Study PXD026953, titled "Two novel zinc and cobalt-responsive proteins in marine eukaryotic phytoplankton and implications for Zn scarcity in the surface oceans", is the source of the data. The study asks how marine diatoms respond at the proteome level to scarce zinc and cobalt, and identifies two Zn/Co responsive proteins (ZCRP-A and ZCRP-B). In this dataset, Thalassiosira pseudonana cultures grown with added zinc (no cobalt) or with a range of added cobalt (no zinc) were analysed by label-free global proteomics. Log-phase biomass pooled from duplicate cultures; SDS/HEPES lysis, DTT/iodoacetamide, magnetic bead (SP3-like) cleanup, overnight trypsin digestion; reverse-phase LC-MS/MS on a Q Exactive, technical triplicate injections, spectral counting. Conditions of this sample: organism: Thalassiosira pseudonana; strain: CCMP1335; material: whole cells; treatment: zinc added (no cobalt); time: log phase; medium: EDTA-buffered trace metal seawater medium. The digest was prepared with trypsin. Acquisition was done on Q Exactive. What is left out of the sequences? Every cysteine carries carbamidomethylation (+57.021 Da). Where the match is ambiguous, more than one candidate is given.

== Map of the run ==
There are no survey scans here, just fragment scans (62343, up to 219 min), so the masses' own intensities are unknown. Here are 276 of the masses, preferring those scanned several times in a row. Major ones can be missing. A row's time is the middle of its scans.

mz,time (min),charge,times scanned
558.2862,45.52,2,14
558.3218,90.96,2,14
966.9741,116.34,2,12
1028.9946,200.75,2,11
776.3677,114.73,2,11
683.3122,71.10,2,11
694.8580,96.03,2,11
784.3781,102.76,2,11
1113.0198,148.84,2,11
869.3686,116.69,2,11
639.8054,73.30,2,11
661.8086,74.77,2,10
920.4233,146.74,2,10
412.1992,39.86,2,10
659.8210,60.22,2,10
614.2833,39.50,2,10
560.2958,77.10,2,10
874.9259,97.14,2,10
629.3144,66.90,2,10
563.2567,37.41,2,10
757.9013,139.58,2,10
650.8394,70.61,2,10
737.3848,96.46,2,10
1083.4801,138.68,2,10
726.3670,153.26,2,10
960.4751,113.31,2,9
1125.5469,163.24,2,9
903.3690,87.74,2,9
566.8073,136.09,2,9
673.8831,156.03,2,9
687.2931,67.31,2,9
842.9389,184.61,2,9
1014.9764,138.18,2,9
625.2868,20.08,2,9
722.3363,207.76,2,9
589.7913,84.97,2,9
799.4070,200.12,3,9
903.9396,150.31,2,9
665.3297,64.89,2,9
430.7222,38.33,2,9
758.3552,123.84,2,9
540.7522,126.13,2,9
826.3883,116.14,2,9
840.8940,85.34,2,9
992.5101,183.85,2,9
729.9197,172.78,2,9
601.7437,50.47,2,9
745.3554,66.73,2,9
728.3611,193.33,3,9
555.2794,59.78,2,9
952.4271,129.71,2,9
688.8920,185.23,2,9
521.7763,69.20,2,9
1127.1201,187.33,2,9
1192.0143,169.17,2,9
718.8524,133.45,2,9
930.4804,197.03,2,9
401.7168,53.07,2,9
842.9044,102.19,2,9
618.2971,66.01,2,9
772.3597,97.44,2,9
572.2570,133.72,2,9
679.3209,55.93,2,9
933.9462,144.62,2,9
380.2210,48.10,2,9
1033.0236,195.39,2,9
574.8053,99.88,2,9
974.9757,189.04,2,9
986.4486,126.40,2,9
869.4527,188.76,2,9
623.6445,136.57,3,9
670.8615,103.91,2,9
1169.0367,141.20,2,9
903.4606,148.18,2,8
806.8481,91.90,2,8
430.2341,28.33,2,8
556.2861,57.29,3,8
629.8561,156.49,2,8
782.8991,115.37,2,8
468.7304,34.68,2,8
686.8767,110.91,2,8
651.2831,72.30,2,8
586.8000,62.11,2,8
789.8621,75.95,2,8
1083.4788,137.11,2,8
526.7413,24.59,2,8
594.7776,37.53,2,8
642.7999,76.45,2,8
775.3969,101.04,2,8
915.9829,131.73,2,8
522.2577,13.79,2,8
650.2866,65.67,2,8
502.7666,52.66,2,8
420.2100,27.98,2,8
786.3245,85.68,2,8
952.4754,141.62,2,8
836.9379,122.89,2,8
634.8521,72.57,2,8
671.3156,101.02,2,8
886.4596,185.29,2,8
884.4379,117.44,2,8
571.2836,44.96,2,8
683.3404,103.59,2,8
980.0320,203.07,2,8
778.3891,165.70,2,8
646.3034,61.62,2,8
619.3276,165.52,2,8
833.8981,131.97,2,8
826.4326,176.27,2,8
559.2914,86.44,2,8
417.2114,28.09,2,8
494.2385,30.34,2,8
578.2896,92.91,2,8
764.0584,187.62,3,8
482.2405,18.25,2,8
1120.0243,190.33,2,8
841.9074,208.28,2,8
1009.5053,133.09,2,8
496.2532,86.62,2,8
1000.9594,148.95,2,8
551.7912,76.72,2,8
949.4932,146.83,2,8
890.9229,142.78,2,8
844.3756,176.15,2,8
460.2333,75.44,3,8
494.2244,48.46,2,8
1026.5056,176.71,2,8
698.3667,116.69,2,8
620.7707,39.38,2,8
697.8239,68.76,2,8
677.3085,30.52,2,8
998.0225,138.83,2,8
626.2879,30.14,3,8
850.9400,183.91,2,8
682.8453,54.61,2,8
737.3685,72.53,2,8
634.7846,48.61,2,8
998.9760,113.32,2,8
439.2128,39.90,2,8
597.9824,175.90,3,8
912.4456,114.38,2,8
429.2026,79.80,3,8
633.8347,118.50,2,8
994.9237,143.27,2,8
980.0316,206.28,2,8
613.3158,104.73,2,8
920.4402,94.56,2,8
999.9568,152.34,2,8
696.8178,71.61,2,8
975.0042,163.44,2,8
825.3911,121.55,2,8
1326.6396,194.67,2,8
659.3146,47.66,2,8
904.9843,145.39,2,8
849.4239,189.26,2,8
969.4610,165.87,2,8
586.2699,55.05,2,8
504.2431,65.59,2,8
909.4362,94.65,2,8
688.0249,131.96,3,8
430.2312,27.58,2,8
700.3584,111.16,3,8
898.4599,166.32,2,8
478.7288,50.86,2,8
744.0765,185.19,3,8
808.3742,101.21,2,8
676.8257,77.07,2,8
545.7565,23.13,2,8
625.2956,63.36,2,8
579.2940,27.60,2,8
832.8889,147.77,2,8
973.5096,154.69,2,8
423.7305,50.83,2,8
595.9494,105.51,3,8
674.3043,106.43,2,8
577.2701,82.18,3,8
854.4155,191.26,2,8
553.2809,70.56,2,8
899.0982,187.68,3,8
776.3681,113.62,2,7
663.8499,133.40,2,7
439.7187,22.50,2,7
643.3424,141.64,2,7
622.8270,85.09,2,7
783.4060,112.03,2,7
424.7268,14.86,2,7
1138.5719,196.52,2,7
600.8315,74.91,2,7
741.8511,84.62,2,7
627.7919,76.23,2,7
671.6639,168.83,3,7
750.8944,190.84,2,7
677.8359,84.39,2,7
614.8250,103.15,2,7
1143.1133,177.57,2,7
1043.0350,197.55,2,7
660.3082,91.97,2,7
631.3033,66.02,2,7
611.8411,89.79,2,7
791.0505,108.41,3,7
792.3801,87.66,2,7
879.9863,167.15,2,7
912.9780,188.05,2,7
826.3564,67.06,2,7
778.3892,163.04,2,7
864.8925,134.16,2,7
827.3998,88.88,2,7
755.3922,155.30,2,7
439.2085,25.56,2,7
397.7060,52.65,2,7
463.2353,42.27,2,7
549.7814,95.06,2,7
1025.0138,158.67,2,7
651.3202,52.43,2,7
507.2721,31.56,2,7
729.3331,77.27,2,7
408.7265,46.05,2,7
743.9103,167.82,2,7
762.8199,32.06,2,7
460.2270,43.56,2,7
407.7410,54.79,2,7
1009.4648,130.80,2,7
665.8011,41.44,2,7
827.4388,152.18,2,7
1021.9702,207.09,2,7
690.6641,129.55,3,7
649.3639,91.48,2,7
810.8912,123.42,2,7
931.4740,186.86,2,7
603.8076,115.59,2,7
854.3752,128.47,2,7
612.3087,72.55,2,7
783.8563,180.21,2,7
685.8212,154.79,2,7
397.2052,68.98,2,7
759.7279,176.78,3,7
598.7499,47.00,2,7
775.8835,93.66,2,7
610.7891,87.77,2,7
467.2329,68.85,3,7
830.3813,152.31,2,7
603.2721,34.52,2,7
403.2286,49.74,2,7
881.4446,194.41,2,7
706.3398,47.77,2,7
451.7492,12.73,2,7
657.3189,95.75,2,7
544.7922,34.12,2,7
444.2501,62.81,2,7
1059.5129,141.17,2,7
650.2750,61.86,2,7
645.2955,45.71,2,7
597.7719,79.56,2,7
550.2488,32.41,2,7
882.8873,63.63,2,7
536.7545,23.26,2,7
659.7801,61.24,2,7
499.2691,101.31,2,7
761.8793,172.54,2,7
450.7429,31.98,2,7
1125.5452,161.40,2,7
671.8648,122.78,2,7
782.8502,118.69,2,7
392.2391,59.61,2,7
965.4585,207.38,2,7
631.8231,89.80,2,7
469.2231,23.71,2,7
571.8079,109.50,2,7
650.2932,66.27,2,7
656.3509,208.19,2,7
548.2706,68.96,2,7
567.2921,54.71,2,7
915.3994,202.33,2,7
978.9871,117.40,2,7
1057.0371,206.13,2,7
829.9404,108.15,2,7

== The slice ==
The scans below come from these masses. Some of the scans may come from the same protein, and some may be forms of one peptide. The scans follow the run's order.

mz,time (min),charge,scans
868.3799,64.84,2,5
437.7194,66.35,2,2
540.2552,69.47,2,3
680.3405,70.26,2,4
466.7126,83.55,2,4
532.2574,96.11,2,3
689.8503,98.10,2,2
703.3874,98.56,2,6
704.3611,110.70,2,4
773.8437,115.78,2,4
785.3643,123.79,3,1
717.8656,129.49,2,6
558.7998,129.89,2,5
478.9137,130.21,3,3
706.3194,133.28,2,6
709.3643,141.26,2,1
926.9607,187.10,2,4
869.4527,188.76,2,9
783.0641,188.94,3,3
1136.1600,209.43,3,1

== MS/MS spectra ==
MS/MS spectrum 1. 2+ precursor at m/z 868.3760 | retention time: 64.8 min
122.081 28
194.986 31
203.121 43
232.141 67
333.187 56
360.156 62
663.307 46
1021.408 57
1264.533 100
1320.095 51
Assignment: MVELNQDGGEGSADTGR
Confidence: fairly confident
Competing matches: n/a
Matched peaks: 232.14 (y_2) | 333.19 (y_3) | 663.31 (y_7) | 1021.41 (y_11) | 360.16 (b_3) | 203.12 (a_2)

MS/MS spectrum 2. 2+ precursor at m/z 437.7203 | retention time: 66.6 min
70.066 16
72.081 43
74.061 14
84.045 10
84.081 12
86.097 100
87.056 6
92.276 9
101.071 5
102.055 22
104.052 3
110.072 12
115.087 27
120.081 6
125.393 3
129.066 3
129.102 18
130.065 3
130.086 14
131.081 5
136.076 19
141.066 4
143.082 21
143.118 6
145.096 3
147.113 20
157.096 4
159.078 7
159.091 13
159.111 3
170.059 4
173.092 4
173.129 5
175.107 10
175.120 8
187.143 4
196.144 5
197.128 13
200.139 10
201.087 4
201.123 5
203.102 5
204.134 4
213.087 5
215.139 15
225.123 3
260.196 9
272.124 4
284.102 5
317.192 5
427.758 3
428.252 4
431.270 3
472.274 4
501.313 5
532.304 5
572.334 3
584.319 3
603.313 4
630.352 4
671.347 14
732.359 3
Assignment: AAEMPDIK
Confidence: tentative
Competing matches: n/a
Matched peaks: 147.11 (y_1) | 260.20 (y_2) | 472.27 (y_4) | 603.31 (y_5) | 732.36 (y_6) | 143.08 (b_2) | 272.12 (b_3) | 129.10 (y_1-H2O) | 130.09 (y_1-NH3) | 115.09 (a_2) | 70.07 (imm. P) | 84.05 (imm. E-H2O) | 84.08 (imm. K-NH3) | 86.10 (imm. L/I) | 102.06 (imm. E) | 104.05 (imm. M)

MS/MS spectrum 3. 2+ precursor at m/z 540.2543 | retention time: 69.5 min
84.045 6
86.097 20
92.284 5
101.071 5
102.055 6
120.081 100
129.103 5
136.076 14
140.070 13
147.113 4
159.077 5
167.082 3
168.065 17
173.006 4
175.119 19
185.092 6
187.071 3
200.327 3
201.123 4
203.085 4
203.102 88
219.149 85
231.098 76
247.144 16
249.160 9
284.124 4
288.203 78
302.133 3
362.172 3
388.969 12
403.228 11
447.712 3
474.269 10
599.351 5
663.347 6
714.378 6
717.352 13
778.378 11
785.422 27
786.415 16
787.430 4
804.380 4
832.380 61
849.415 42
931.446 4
Assignment: TEADM[+15.9949]IDLR
Confidence: confident
Competing matches: n/a
Matched peaks: 175.12 (y_1) | 288.20 (y_2) | 403.23 (y_3) | 663.35 (y_5) | 778.38 (y_6) | 849.42 (y_7) | 231.10 (b_2) | 302.13 (b_3) | 599.35 (y_5-CH4SO) | 714.38 (y_6-CH4SO) | 832.38 (y_7-NH3) | 284.12 (b_3-H2O) | 203.10 (a_2) | 159.08 (internal-AD-CO) | 187.07 (internal-AD) | 84.05 (imm. E-H2O) | 86.10 (imm. L/I) | 102.06 (imm. E)

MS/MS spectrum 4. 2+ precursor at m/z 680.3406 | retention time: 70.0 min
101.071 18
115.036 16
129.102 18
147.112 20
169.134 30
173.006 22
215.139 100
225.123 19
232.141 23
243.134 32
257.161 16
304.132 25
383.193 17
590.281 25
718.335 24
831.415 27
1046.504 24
Assignment: ELASQIQDEAQK
Confidence: confident
Competing matches: n/a
Matched peaks: 147.11 (y_1) | 590.28 (y_5) | 718.34 (y_6) | 831.42 (y_7) | 1046.50 (y_9) | 243.13 (b_2) | 129.10 (y_1-H2O) | 257.16 (y_2-H2O) | 225.12 (b_2-H2O) | 383.19 (b_4-H2O) | 215.14 (a_2) | 101.07 (imm. Q)

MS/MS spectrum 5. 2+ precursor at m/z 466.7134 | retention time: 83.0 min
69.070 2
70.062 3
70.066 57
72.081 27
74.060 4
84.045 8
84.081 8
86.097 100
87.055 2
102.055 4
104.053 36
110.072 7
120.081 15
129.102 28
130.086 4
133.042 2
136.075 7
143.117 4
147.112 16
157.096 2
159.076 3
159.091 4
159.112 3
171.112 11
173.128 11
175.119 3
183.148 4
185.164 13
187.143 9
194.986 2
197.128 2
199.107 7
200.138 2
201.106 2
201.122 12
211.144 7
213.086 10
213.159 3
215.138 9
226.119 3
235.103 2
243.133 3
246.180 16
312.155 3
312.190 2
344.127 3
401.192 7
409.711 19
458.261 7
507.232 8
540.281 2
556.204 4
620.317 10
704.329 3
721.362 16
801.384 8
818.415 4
Assignment: MPDMPDVK
Confidence: confident
Competing matches: n/a
Matched peaks: 147.11 (y_1) | 246.18 (y_2) | 458.26 (y_4) | 704.33 (y_6) | 801.38 (y_7) | 401.19 (y_7 2+) | 344.13 (b_3) | 129.10 (y_1-H2O) | 130.09 (y_1-NH3) | 201.11 (a_2) | 312.16 (internal-PDV) | 556.20 (internal-PDMPD) | 70.07 (imm. P) | 72.08 (imm. V) | 84.08 (imm. K-NH3) | 104.05 (imm. M)

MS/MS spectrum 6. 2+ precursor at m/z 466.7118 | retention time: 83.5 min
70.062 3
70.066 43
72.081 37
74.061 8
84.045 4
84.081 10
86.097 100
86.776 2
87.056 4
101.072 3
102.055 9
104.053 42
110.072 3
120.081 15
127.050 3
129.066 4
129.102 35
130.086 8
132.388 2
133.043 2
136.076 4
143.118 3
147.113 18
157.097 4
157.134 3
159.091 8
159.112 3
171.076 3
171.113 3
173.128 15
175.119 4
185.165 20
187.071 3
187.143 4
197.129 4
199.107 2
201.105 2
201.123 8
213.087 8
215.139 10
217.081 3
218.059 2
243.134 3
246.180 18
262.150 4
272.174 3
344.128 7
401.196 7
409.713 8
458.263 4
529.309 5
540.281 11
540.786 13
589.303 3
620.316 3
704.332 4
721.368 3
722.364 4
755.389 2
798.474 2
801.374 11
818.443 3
The same precursor as scan 5 and at about the same time. Recurring here: scan 5's b_3, y_1, y_2, y_4, y_6, y_7 and y_7 2+.
Assignment: MPDMPDVK
Confidence: fairly confident
Competing matches: n/a
Matched peaks: 147.11 (y_1) | 246.18 (y_2) | 458.26 (y_4) | 589.30 (y_5) | 704.33 (y_6) | 801.37 (y_7) | 401.20 (y_7 2+) | 344.13 (b_3) | 129.10 (y_1-H2O) | 130.09 (y_1-NH3) | 201.11 (a_2) | 70.07 (imm. P) | 72.08 (imm. V) | 84.08 (imm. K-NH3) | 104.05 (imm. M)

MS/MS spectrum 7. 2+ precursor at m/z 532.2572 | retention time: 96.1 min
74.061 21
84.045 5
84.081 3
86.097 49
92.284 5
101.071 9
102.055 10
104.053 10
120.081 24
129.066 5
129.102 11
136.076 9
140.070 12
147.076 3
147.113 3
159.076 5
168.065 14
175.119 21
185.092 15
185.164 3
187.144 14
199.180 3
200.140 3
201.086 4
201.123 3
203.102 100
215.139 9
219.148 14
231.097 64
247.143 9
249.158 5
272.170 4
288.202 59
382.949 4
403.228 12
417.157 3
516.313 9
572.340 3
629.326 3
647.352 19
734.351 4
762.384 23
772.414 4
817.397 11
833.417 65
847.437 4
Relative to scan 3, this peptide measures about 15.99 Da lighter. Shared peaks include that scan's b_2, y_1, y_2 and y_3. Shifted by that mass: that scan's y_5 to 647.35, y_6 to 762.38, y_7 to 833.42.
Assignment: TEADMIDLR
Confidence: confident
Competing matches: n/a
Matched peaks: 175.12 (y_1) | 288.20 (y_2) | 403.23 (y_3) | 516.31 (y_4) | 647.35 (y_5) | 762.38 (y_6) | 833.42 (y_7) | 231.10 (b_2) | 417.16 (b_4) | 74.06 (a_1) | 203.10 (a_2) | 201.09 (internal-EA) | 84.05 (imm. E-H2O) | 86.10 (imm. L/I) | 102.06 (imm. E) | 104.05 (imm. M)

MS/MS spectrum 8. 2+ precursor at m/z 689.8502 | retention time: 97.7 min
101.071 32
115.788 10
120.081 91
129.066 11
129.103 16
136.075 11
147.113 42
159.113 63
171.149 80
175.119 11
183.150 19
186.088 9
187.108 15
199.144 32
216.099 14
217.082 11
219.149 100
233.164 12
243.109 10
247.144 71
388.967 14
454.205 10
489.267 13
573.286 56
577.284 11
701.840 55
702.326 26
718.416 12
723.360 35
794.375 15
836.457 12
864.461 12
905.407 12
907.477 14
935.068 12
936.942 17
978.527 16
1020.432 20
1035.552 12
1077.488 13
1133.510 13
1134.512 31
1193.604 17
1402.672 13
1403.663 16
Assignment: AGNTGAALSFVNEK
Confidence: confident
Competing matches: n/a
Matched peaks: 147.11 (y_1) | 489.27 (y_4) | 723.36 (y_6) | 836.46 (y_7) | 907.48 (y_8) | 978.53 (y_9) | 1035.55 (y_10) | 129.07 (b_2) | 243.11 (b_3) | 129.10 (y_1-H2O) | 454.21 (b_6-H2O) | 101.07 (a_2) | 120.08 (imm. F)
Likely co-fragmented peptide: FVIDCTAPVDDK, charge 2, m/z 690.33; its peaks: 247.14 (b_2) | 573.29 (y_5) | 905.41 (y_8) | 1020.43 (y_9) | 1133.51 (y_10)

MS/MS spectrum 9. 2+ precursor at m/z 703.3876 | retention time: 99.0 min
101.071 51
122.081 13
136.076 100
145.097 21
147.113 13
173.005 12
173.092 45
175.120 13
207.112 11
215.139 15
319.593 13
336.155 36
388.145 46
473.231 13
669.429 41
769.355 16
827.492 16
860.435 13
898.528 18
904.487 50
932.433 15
Assignment: TAYATASAPIAQLK
Confidence: fairly confident
Competing matches: n/a
Matched peaks: 147.11 (y_1) | 669.43 (y_6) | 827.49 (y_8) | 898.53 (y_9) | 173.09 (b_2) | 336.16 (b_3) | 145.10 (a_2) | 101.07 (imm. Q) | 136.08 (imm. Y)

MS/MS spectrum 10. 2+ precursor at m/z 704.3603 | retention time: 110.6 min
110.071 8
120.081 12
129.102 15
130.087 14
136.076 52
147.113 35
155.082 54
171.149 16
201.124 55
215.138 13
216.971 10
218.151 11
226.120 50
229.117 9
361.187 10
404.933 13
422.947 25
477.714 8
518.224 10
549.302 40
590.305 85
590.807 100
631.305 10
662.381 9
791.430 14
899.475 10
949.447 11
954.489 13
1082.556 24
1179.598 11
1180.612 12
Assignment: EVPGAYELPYAAK
Confidence: confident
Competing matches: n/a
Matched peaks: 147.11 (y_1) | 218.15 (y_2) | 549.30 (y_5) | 662.38 (y_6) | 791.43 (y_7) | 954.49 (y_8) | 1082.56 (y_10) | 1179.60 (y_11) | 590.31 (y_11 2+) | 229.12 (b_2) | 129.10 (y_1-H2O) | 130.09 (y_1-NH3) | 201.12 (a_2) | 155.08 (internal-PG) | 226.12 (internal-PGA) | 518.22 (internal-PGAYE) | 631.31 (internal-PGAYEL) | 136.08 (imm. Y) | 590.81 (y_11 2+ isotope) | 1180.61 (y_11 isotope)

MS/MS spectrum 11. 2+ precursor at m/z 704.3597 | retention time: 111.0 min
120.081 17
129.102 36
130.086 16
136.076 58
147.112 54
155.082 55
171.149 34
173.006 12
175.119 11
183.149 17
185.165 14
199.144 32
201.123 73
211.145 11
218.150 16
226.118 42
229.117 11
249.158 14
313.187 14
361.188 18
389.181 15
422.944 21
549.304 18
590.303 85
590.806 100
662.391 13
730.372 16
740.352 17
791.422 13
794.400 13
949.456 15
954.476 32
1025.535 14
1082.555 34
The same precursor as scan 10 and at about the same time. Recurring here: scan 10's y_1, y_2, y_5, y_6, y_7, y_8, y_10 and y_11 2+.
Assignment: EVPGAYELPYAAK
Confidence: confident
Competing matches: n/a
Matched peaks: 147.11 (y_1) | 218.15 (y_2) | 549.30 (y_5) | 662.39 (y_6) | 791.42 (y_7) | 954.48 (y_8) | 1025.54 (y_9) | 1082.56 (y_10) | 590.30 (y_11 2+) | 229.12 (b_2) | 129.10 (y_1-H2O) | 130.09 (y_1-NH3) | 201.12 (a_2) | 155.08 (internal-PG) | 183.15 (internal-LP-CO) | 211.15 (internal-LP) | 226.12 (internal-PGA) | 389.18 (internal-PGAY) | 136.08 (imm. Y) | 590.81 (y_11 2+ isotope)

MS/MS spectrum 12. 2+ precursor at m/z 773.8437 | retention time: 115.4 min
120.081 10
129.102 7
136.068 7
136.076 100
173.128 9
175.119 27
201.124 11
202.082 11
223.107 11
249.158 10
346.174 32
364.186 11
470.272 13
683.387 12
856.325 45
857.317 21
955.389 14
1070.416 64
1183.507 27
Assignment: LSYLDVNYCEDR
Confidence: confident
Competing matches: n/a
Matched peaks: 175.12 (y_1) | 856.33 (y_6) | 955.39 (y_7) | 1070.42 (y_8) | 1183.51 (y_9) | 201.12 (b_2) | 364.19 (b_3) | 346.17 (b_3-H2O) | 173.13 (a_2) | 136.08 (imm. Y)

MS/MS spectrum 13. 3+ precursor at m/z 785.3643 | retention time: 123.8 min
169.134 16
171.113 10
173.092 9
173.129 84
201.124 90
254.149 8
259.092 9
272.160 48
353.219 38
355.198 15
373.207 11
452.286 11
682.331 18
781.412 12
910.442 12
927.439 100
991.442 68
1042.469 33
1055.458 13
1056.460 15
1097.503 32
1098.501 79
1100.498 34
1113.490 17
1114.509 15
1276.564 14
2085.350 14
Assignment: SLATPVGTGMYYADPSEGHCLK
Confidence: fairly confident
Competing matches: n/a
Matched peaks: 927.44 (y_8) | 1042.47 (y_9) | 1113.49 (y_10) | 1276.56 (y_11) | 991.44 (y_18 2+) | 201.12 (b_2) | 272.16 (b_3) | 373.21 (b_4) | 254.15 (b_3-H2O) | 355.20 (b_4-H2O) | 173.13 (a_2) | 173.09 (internal-AT)

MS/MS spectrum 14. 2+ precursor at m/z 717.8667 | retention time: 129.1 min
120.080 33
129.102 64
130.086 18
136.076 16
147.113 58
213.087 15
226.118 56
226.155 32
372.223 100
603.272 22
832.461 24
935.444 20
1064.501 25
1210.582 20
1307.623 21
Assignment: KPDFDAFIEPQK
Confidence: fairly confident
Competing matches: n/a
Matched peaks: 147.11 (y_1) | 372.22 (y_3) | 832.46 (y_7) | 226.16 (b_2) | 603.27 (b_5) | 129.10 (y_1-H2O) | 130.09 (y_1-NH3) | 213.09 (internal-PD) | 226.12 (internal-PQ) | 120.08 (imm. F)

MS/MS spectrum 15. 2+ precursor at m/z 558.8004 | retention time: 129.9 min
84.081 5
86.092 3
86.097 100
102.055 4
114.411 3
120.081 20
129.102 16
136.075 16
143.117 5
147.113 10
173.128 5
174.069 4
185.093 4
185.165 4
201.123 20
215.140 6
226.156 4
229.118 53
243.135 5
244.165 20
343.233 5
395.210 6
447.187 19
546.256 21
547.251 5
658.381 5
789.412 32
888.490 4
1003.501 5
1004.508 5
Assignment: IDVPSFDVPK
Confidence: confident
Competing matches: n/a
Matched peaks: 147.11 (y_1) | 244.17 (y_2) | 343.23 (y_3) | 789.41 (y_7) | 395.21 (y_7 2+) | 1003.50 (y_9) | 229.12 (b_2) | 129.10 (y_1-H2O) | 226.16 (y_2-H2O) | 201.12 (a_2) | 185.09 (internal-PS) | 447.19 (internal-PSFD) | 546.26 (internal-PSFDV) | 84.08 (imm. K-NH3) | 86.10 (imm. L/I) | 120.08 (imm. F) | 1004.51 (y_9 isotope)

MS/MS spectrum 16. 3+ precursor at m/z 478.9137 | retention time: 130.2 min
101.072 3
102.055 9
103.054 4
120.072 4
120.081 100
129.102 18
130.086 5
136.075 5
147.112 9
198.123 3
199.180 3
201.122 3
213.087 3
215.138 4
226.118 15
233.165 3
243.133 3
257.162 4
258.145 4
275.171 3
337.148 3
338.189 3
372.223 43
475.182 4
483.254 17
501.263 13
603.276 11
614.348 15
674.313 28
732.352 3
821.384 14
Same neutral mass as scan 14, in a different charge state. The peaks in common include scan 14's b_5, y_1 and y_3.
Assignment: KPDFDAFIEPQK
Confidence: confident
Competing matches: n/a
Matched peaks: 147.11 (y_1) | 275.17 (y_2) | 372.22 (y_3) | 501.26 (y_4) | 614.35 (y_5) | 603.28 (b_5) | 674.31 (b_6) | 821.38 (b_7) | 129.10 (y_1-H2O) | 130.09 (y_1-NH3) | 257.16 (y_2-H2O) | 258.15 (y_2-NH3) | 483.25 (y_4-H2O) | 198.12 (internal-PQ-CO) | 213.09 (internal-PD) | 215.14 (internal-IE-CO) | 226.12 (internal-PQ) | 243.13 (internal-IE) | 475.18 (internal-PDFD) | 101.07 (imm. Q) | 102.06 (imm. E) | 120.08 (imm. F)

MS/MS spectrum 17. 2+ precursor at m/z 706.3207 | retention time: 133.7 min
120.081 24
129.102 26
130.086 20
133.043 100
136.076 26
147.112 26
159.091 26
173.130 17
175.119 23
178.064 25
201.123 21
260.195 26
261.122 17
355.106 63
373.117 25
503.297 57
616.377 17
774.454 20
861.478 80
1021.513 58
Assignment: ETCCSSALGWLK
Confidence: confident
Competing matches: n/a
Matched peaks: 147.11 (y_1) | 260.20 (y_2) | 503.30 (y_4) | 616.38 (y_5) | 774.45 (y_7) | 861.48 (y_8) | 1021.51 (y_9) | 129.10 (y_1-H2O) | 130.09 (y_1-NH3) | 373.12 (b_3-H2O) | 133.04 (imm. C(cam)) | 159.09 (imm. W)

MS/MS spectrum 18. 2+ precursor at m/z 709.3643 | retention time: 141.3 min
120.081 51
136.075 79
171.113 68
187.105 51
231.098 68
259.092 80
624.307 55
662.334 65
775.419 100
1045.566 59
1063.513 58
Assignment: EELGNVITDLDAK at M+1
Confidence: fairly confident
Competing matches: n/a
Matched peaks: 662.33 (y_6) | 775.42 (y_7) | 1045.57 (y_10) | 259.09 (b_2) | 624.31 (b_6-H2O) | 231.10 (a_2) | 171.11 (internal-LG)

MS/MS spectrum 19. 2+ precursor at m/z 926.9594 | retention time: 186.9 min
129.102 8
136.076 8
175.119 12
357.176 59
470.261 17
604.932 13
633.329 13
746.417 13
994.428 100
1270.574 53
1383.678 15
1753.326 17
Assignment: LDQLIYIPMPDYESR
Confidence: leaning
Competing matches: LDQLIYIPM[+15.9949]PDFESR, doubtful
Matched peaks (top candidate): 175.12 (y_1) | 994.43 (y_8) | 1270.57 (y_10) | 1383.68 (y_11) | 357.18 (b_3) | 470.26 (b_4) | 746.42 (b_6) | 136.08 (imm. Y)

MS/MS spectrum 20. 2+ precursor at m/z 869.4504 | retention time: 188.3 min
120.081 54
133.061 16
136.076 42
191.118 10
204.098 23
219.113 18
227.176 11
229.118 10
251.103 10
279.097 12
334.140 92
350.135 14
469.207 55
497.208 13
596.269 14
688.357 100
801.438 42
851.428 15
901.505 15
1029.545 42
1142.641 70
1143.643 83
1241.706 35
Assignment: FADYVIEVLPTDLDK
Confidence: confident
Competing matches: n/a
Matched peaks: 688.36 (y_6) | 801.44 (y_7) | 1029.55 (y_9) | 1142.64 (y_10) | 1241.71 (y_11) | 219.11 (b_2) | 334.14 (b_3) | 497.21 (b_4) | 596.27 (b_5) | 191.12 (a_2) | 469.21 (a_4) | 229.12 (internal-EV) | 251.10 (internal-DY-CO) | 279.10 (internal-DY) | 350.14 (internal-ADY) | 120.08 (imm. F) | 136.08 (imm. Y) | 1143.64 (y_10 isotope)

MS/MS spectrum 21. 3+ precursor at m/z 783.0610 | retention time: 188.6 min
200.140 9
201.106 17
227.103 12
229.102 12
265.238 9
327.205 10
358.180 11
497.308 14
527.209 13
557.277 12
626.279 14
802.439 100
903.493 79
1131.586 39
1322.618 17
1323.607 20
Assignment: not identified

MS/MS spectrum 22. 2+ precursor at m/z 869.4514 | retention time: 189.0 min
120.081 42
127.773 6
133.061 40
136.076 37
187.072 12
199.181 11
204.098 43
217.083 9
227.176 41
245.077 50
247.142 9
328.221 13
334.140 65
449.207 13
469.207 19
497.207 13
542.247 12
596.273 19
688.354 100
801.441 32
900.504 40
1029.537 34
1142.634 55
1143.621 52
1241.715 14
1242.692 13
Same precursor as scan 20. Shared peaks include scan 20's b_3, b_4, b_5, y_6, y_7, y_9, y_10 and y_11.
Assignment: FADYVIEVLPTDLDK
Confidence: confident
Competing matches: n/a
Matched peaks: 688.35 (y_6) | 801.44 (y_7) | 900.50 (y_8) | 1029.54 (y_9) | 1142.63 (y_10) | 1241.72 (y_11) | 334.14 (b_3) | 497.21 (b_4) | 596.27 (b_5) | 469.21 (a_4) | 187.07 (internal-AD) | 217.08 (internal-TD) | 449.21 (internal-ADYV) | 542.25 (internal-PTDLD) | 120.08 (imm. F) | 136.08 (imm. Y)

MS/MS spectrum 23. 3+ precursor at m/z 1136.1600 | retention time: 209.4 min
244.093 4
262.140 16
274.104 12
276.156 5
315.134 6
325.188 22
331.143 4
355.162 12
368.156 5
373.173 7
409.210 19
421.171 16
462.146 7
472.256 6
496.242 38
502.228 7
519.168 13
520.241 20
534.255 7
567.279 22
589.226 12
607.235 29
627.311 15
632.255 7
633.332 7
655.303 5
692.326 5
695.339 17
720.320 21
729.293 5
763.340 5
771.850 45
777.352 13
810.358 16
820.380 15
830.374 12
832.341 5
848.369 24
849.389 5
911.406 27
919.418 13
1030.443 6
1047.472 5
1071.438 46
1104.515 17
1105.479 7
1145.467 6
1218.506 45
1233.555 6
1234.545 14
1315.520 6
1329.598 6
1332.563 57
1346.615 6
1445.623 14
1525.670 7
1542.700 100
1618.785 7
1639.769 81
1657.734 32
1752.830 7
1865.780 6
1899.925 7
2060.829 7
Assignment: ADFSGEIGAANAELGCWDPLNFCTDQASFDK
Confidence: confident
Competing matches: n/a
Matched peaks: 262.14 (y_2) | 409.21 (y_3) | 496.24 (y_4) | 567.28 (y_5) | 695.34 (y_6) | 810.36 (y_7) | 911.41 (y_8) | 1071.44 (y_9) | 1218.51 (y_10) | 1332.56 (y_11) | 1445.62 (y_12) | 1542.70 (y_13) | 771.85 (y_13 2+) | 1657.73 (y_14) | 2060.83 (y_17) | 421.17 (b_4) | 607.24 (b_6) | 720.32 (b_7) | 777.35 (b_8) | 848.37 (b_9) | 919.42 (b_10) | 1104.52 (b_12) | 1233.56 (b_13) | 1346.62 (b_14) | 1315.52 (y_11-NH3) | 1525.67 (y_13-NH3) | 763.34 (y_13-NH3 2+) | 589.23 (b_6-H2O) | 830.37 (b_9-H2O) | 1329.60 (b_14-NH3) | 692.33 (a_7) | 820.38 (a_9) | 244.09 (internal-DQ) | 274.10 (internal-SGE) | 325.19 (internal-PLN) | 331.14 (internal-LGC) | 462.15 (internal-CWD) | 472.26 (internal-PLNF) | 519.17 (internal-GCWD)

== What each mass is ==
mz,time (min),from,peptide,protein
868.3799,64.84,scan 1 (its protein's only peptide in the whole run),MVELNQDGGEGSADTGR,Clathrin light chain (B8LCW8) (rests on one peptide)
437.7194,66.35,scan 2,AAEMPDIK (uncertain),"Uncharacterized protein (B8C0Z7), if the peptide is right"
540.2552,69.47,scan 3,TEADM[+15.9949]IDLR,Lhcf10
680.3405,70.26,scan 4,ELASQIQDEAQK,RNA helicase (B8C8H3)
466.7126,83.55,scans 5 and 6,MPDMPDVK,Uncharacterized protein (B8C0Z7)
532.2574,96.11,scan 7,TEADMIDLR,Lhcf10
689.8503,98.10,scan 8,AGNTGAALSFVNEK,RNA helicase (B8C8H3)
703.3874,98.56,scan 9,TAYATASAPIAQLK,Uncharacterized protein (B8CFH0)
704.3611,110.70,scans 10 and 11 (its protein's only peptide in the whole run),EVPGAYELPYAAK,"6,7-dimethyl-8-ribityllumazine synthase (B8BW28) (rests on one peptide)"
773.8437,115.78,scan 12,LSYLDVNYCEDR,Copper induced cell-surface protein (B8CAV0)
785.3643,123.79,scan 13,SLATPVGTGMYYADPSEGHCLK,Copper induced cell-surface protein (B8CAV0)
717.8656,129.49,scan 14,KPDFDAFIEPQK,PRK1
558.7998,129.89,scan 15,IDVPSFDVPK,Uncharacterized protein (B8C0Z7)
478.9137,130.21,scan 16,KPDFDAFIEPQK,PRK1
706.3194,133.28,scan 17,ETCCSSALGWLK,Copper induced cell-surface protein (B8CAV0)
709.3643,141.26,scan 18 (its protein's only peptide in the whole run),EELGNVITDLDAK at M+1,Bromo domain-containing protein (B8BSQ7) (rests on one peptide)
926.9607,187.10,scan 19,LDQLIYIPMPDYESR (uncertain),-
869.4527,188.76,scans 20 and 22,FADYVIEVLPTDLDK,PRK1
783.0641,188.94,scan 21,unassigned,-
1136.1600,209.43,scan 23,ADFSGEIGAANAELGCWDPLNFCTDQASFDK,Lhcf10

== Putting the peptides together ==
- Scans 3, 7 and 23: 2 peptides of Fucoxanthin chl a/c light-harvesting protein, major type (Lhcf10, B5YM25, Thalassiosira pseudonana). These scans cover residues 32-62 and 151-159 of its 201 residues.
- Scans 4 and 8: 2 peptides of RNA helicase (THAPSDRAFT_649, B8C8H3, Thalassiosira pseudonana). These scans cover residues 64-75 and 321-334 of its 365 residues.
- Scans 5, 6 and 15: 2 peptides of Uncharacterized protein (THAPSDRAFT_262032, B8C0Z7, Thalassiosira pseudonana). These scans cover residues 213-220 and 312-321 of its 413 residues. Scan 2 may belong here too.
- Scans 12, 13 and 17: 3 peptides of Copper induced cell-surface protein (THAPSDRAFT_24571, B8CAV0, Thalassiosira pseudonana). These scans cover residues 93-126 and 513-524 of its 602 residues.
- Scans 14, 16, 20 and 22: 2 peptides of Phosphoribulokinase (PRK1, B8BZ40, Thalassiosira pseudonana). These scans cover residues 217-228 and 230-244 of its 389 residues.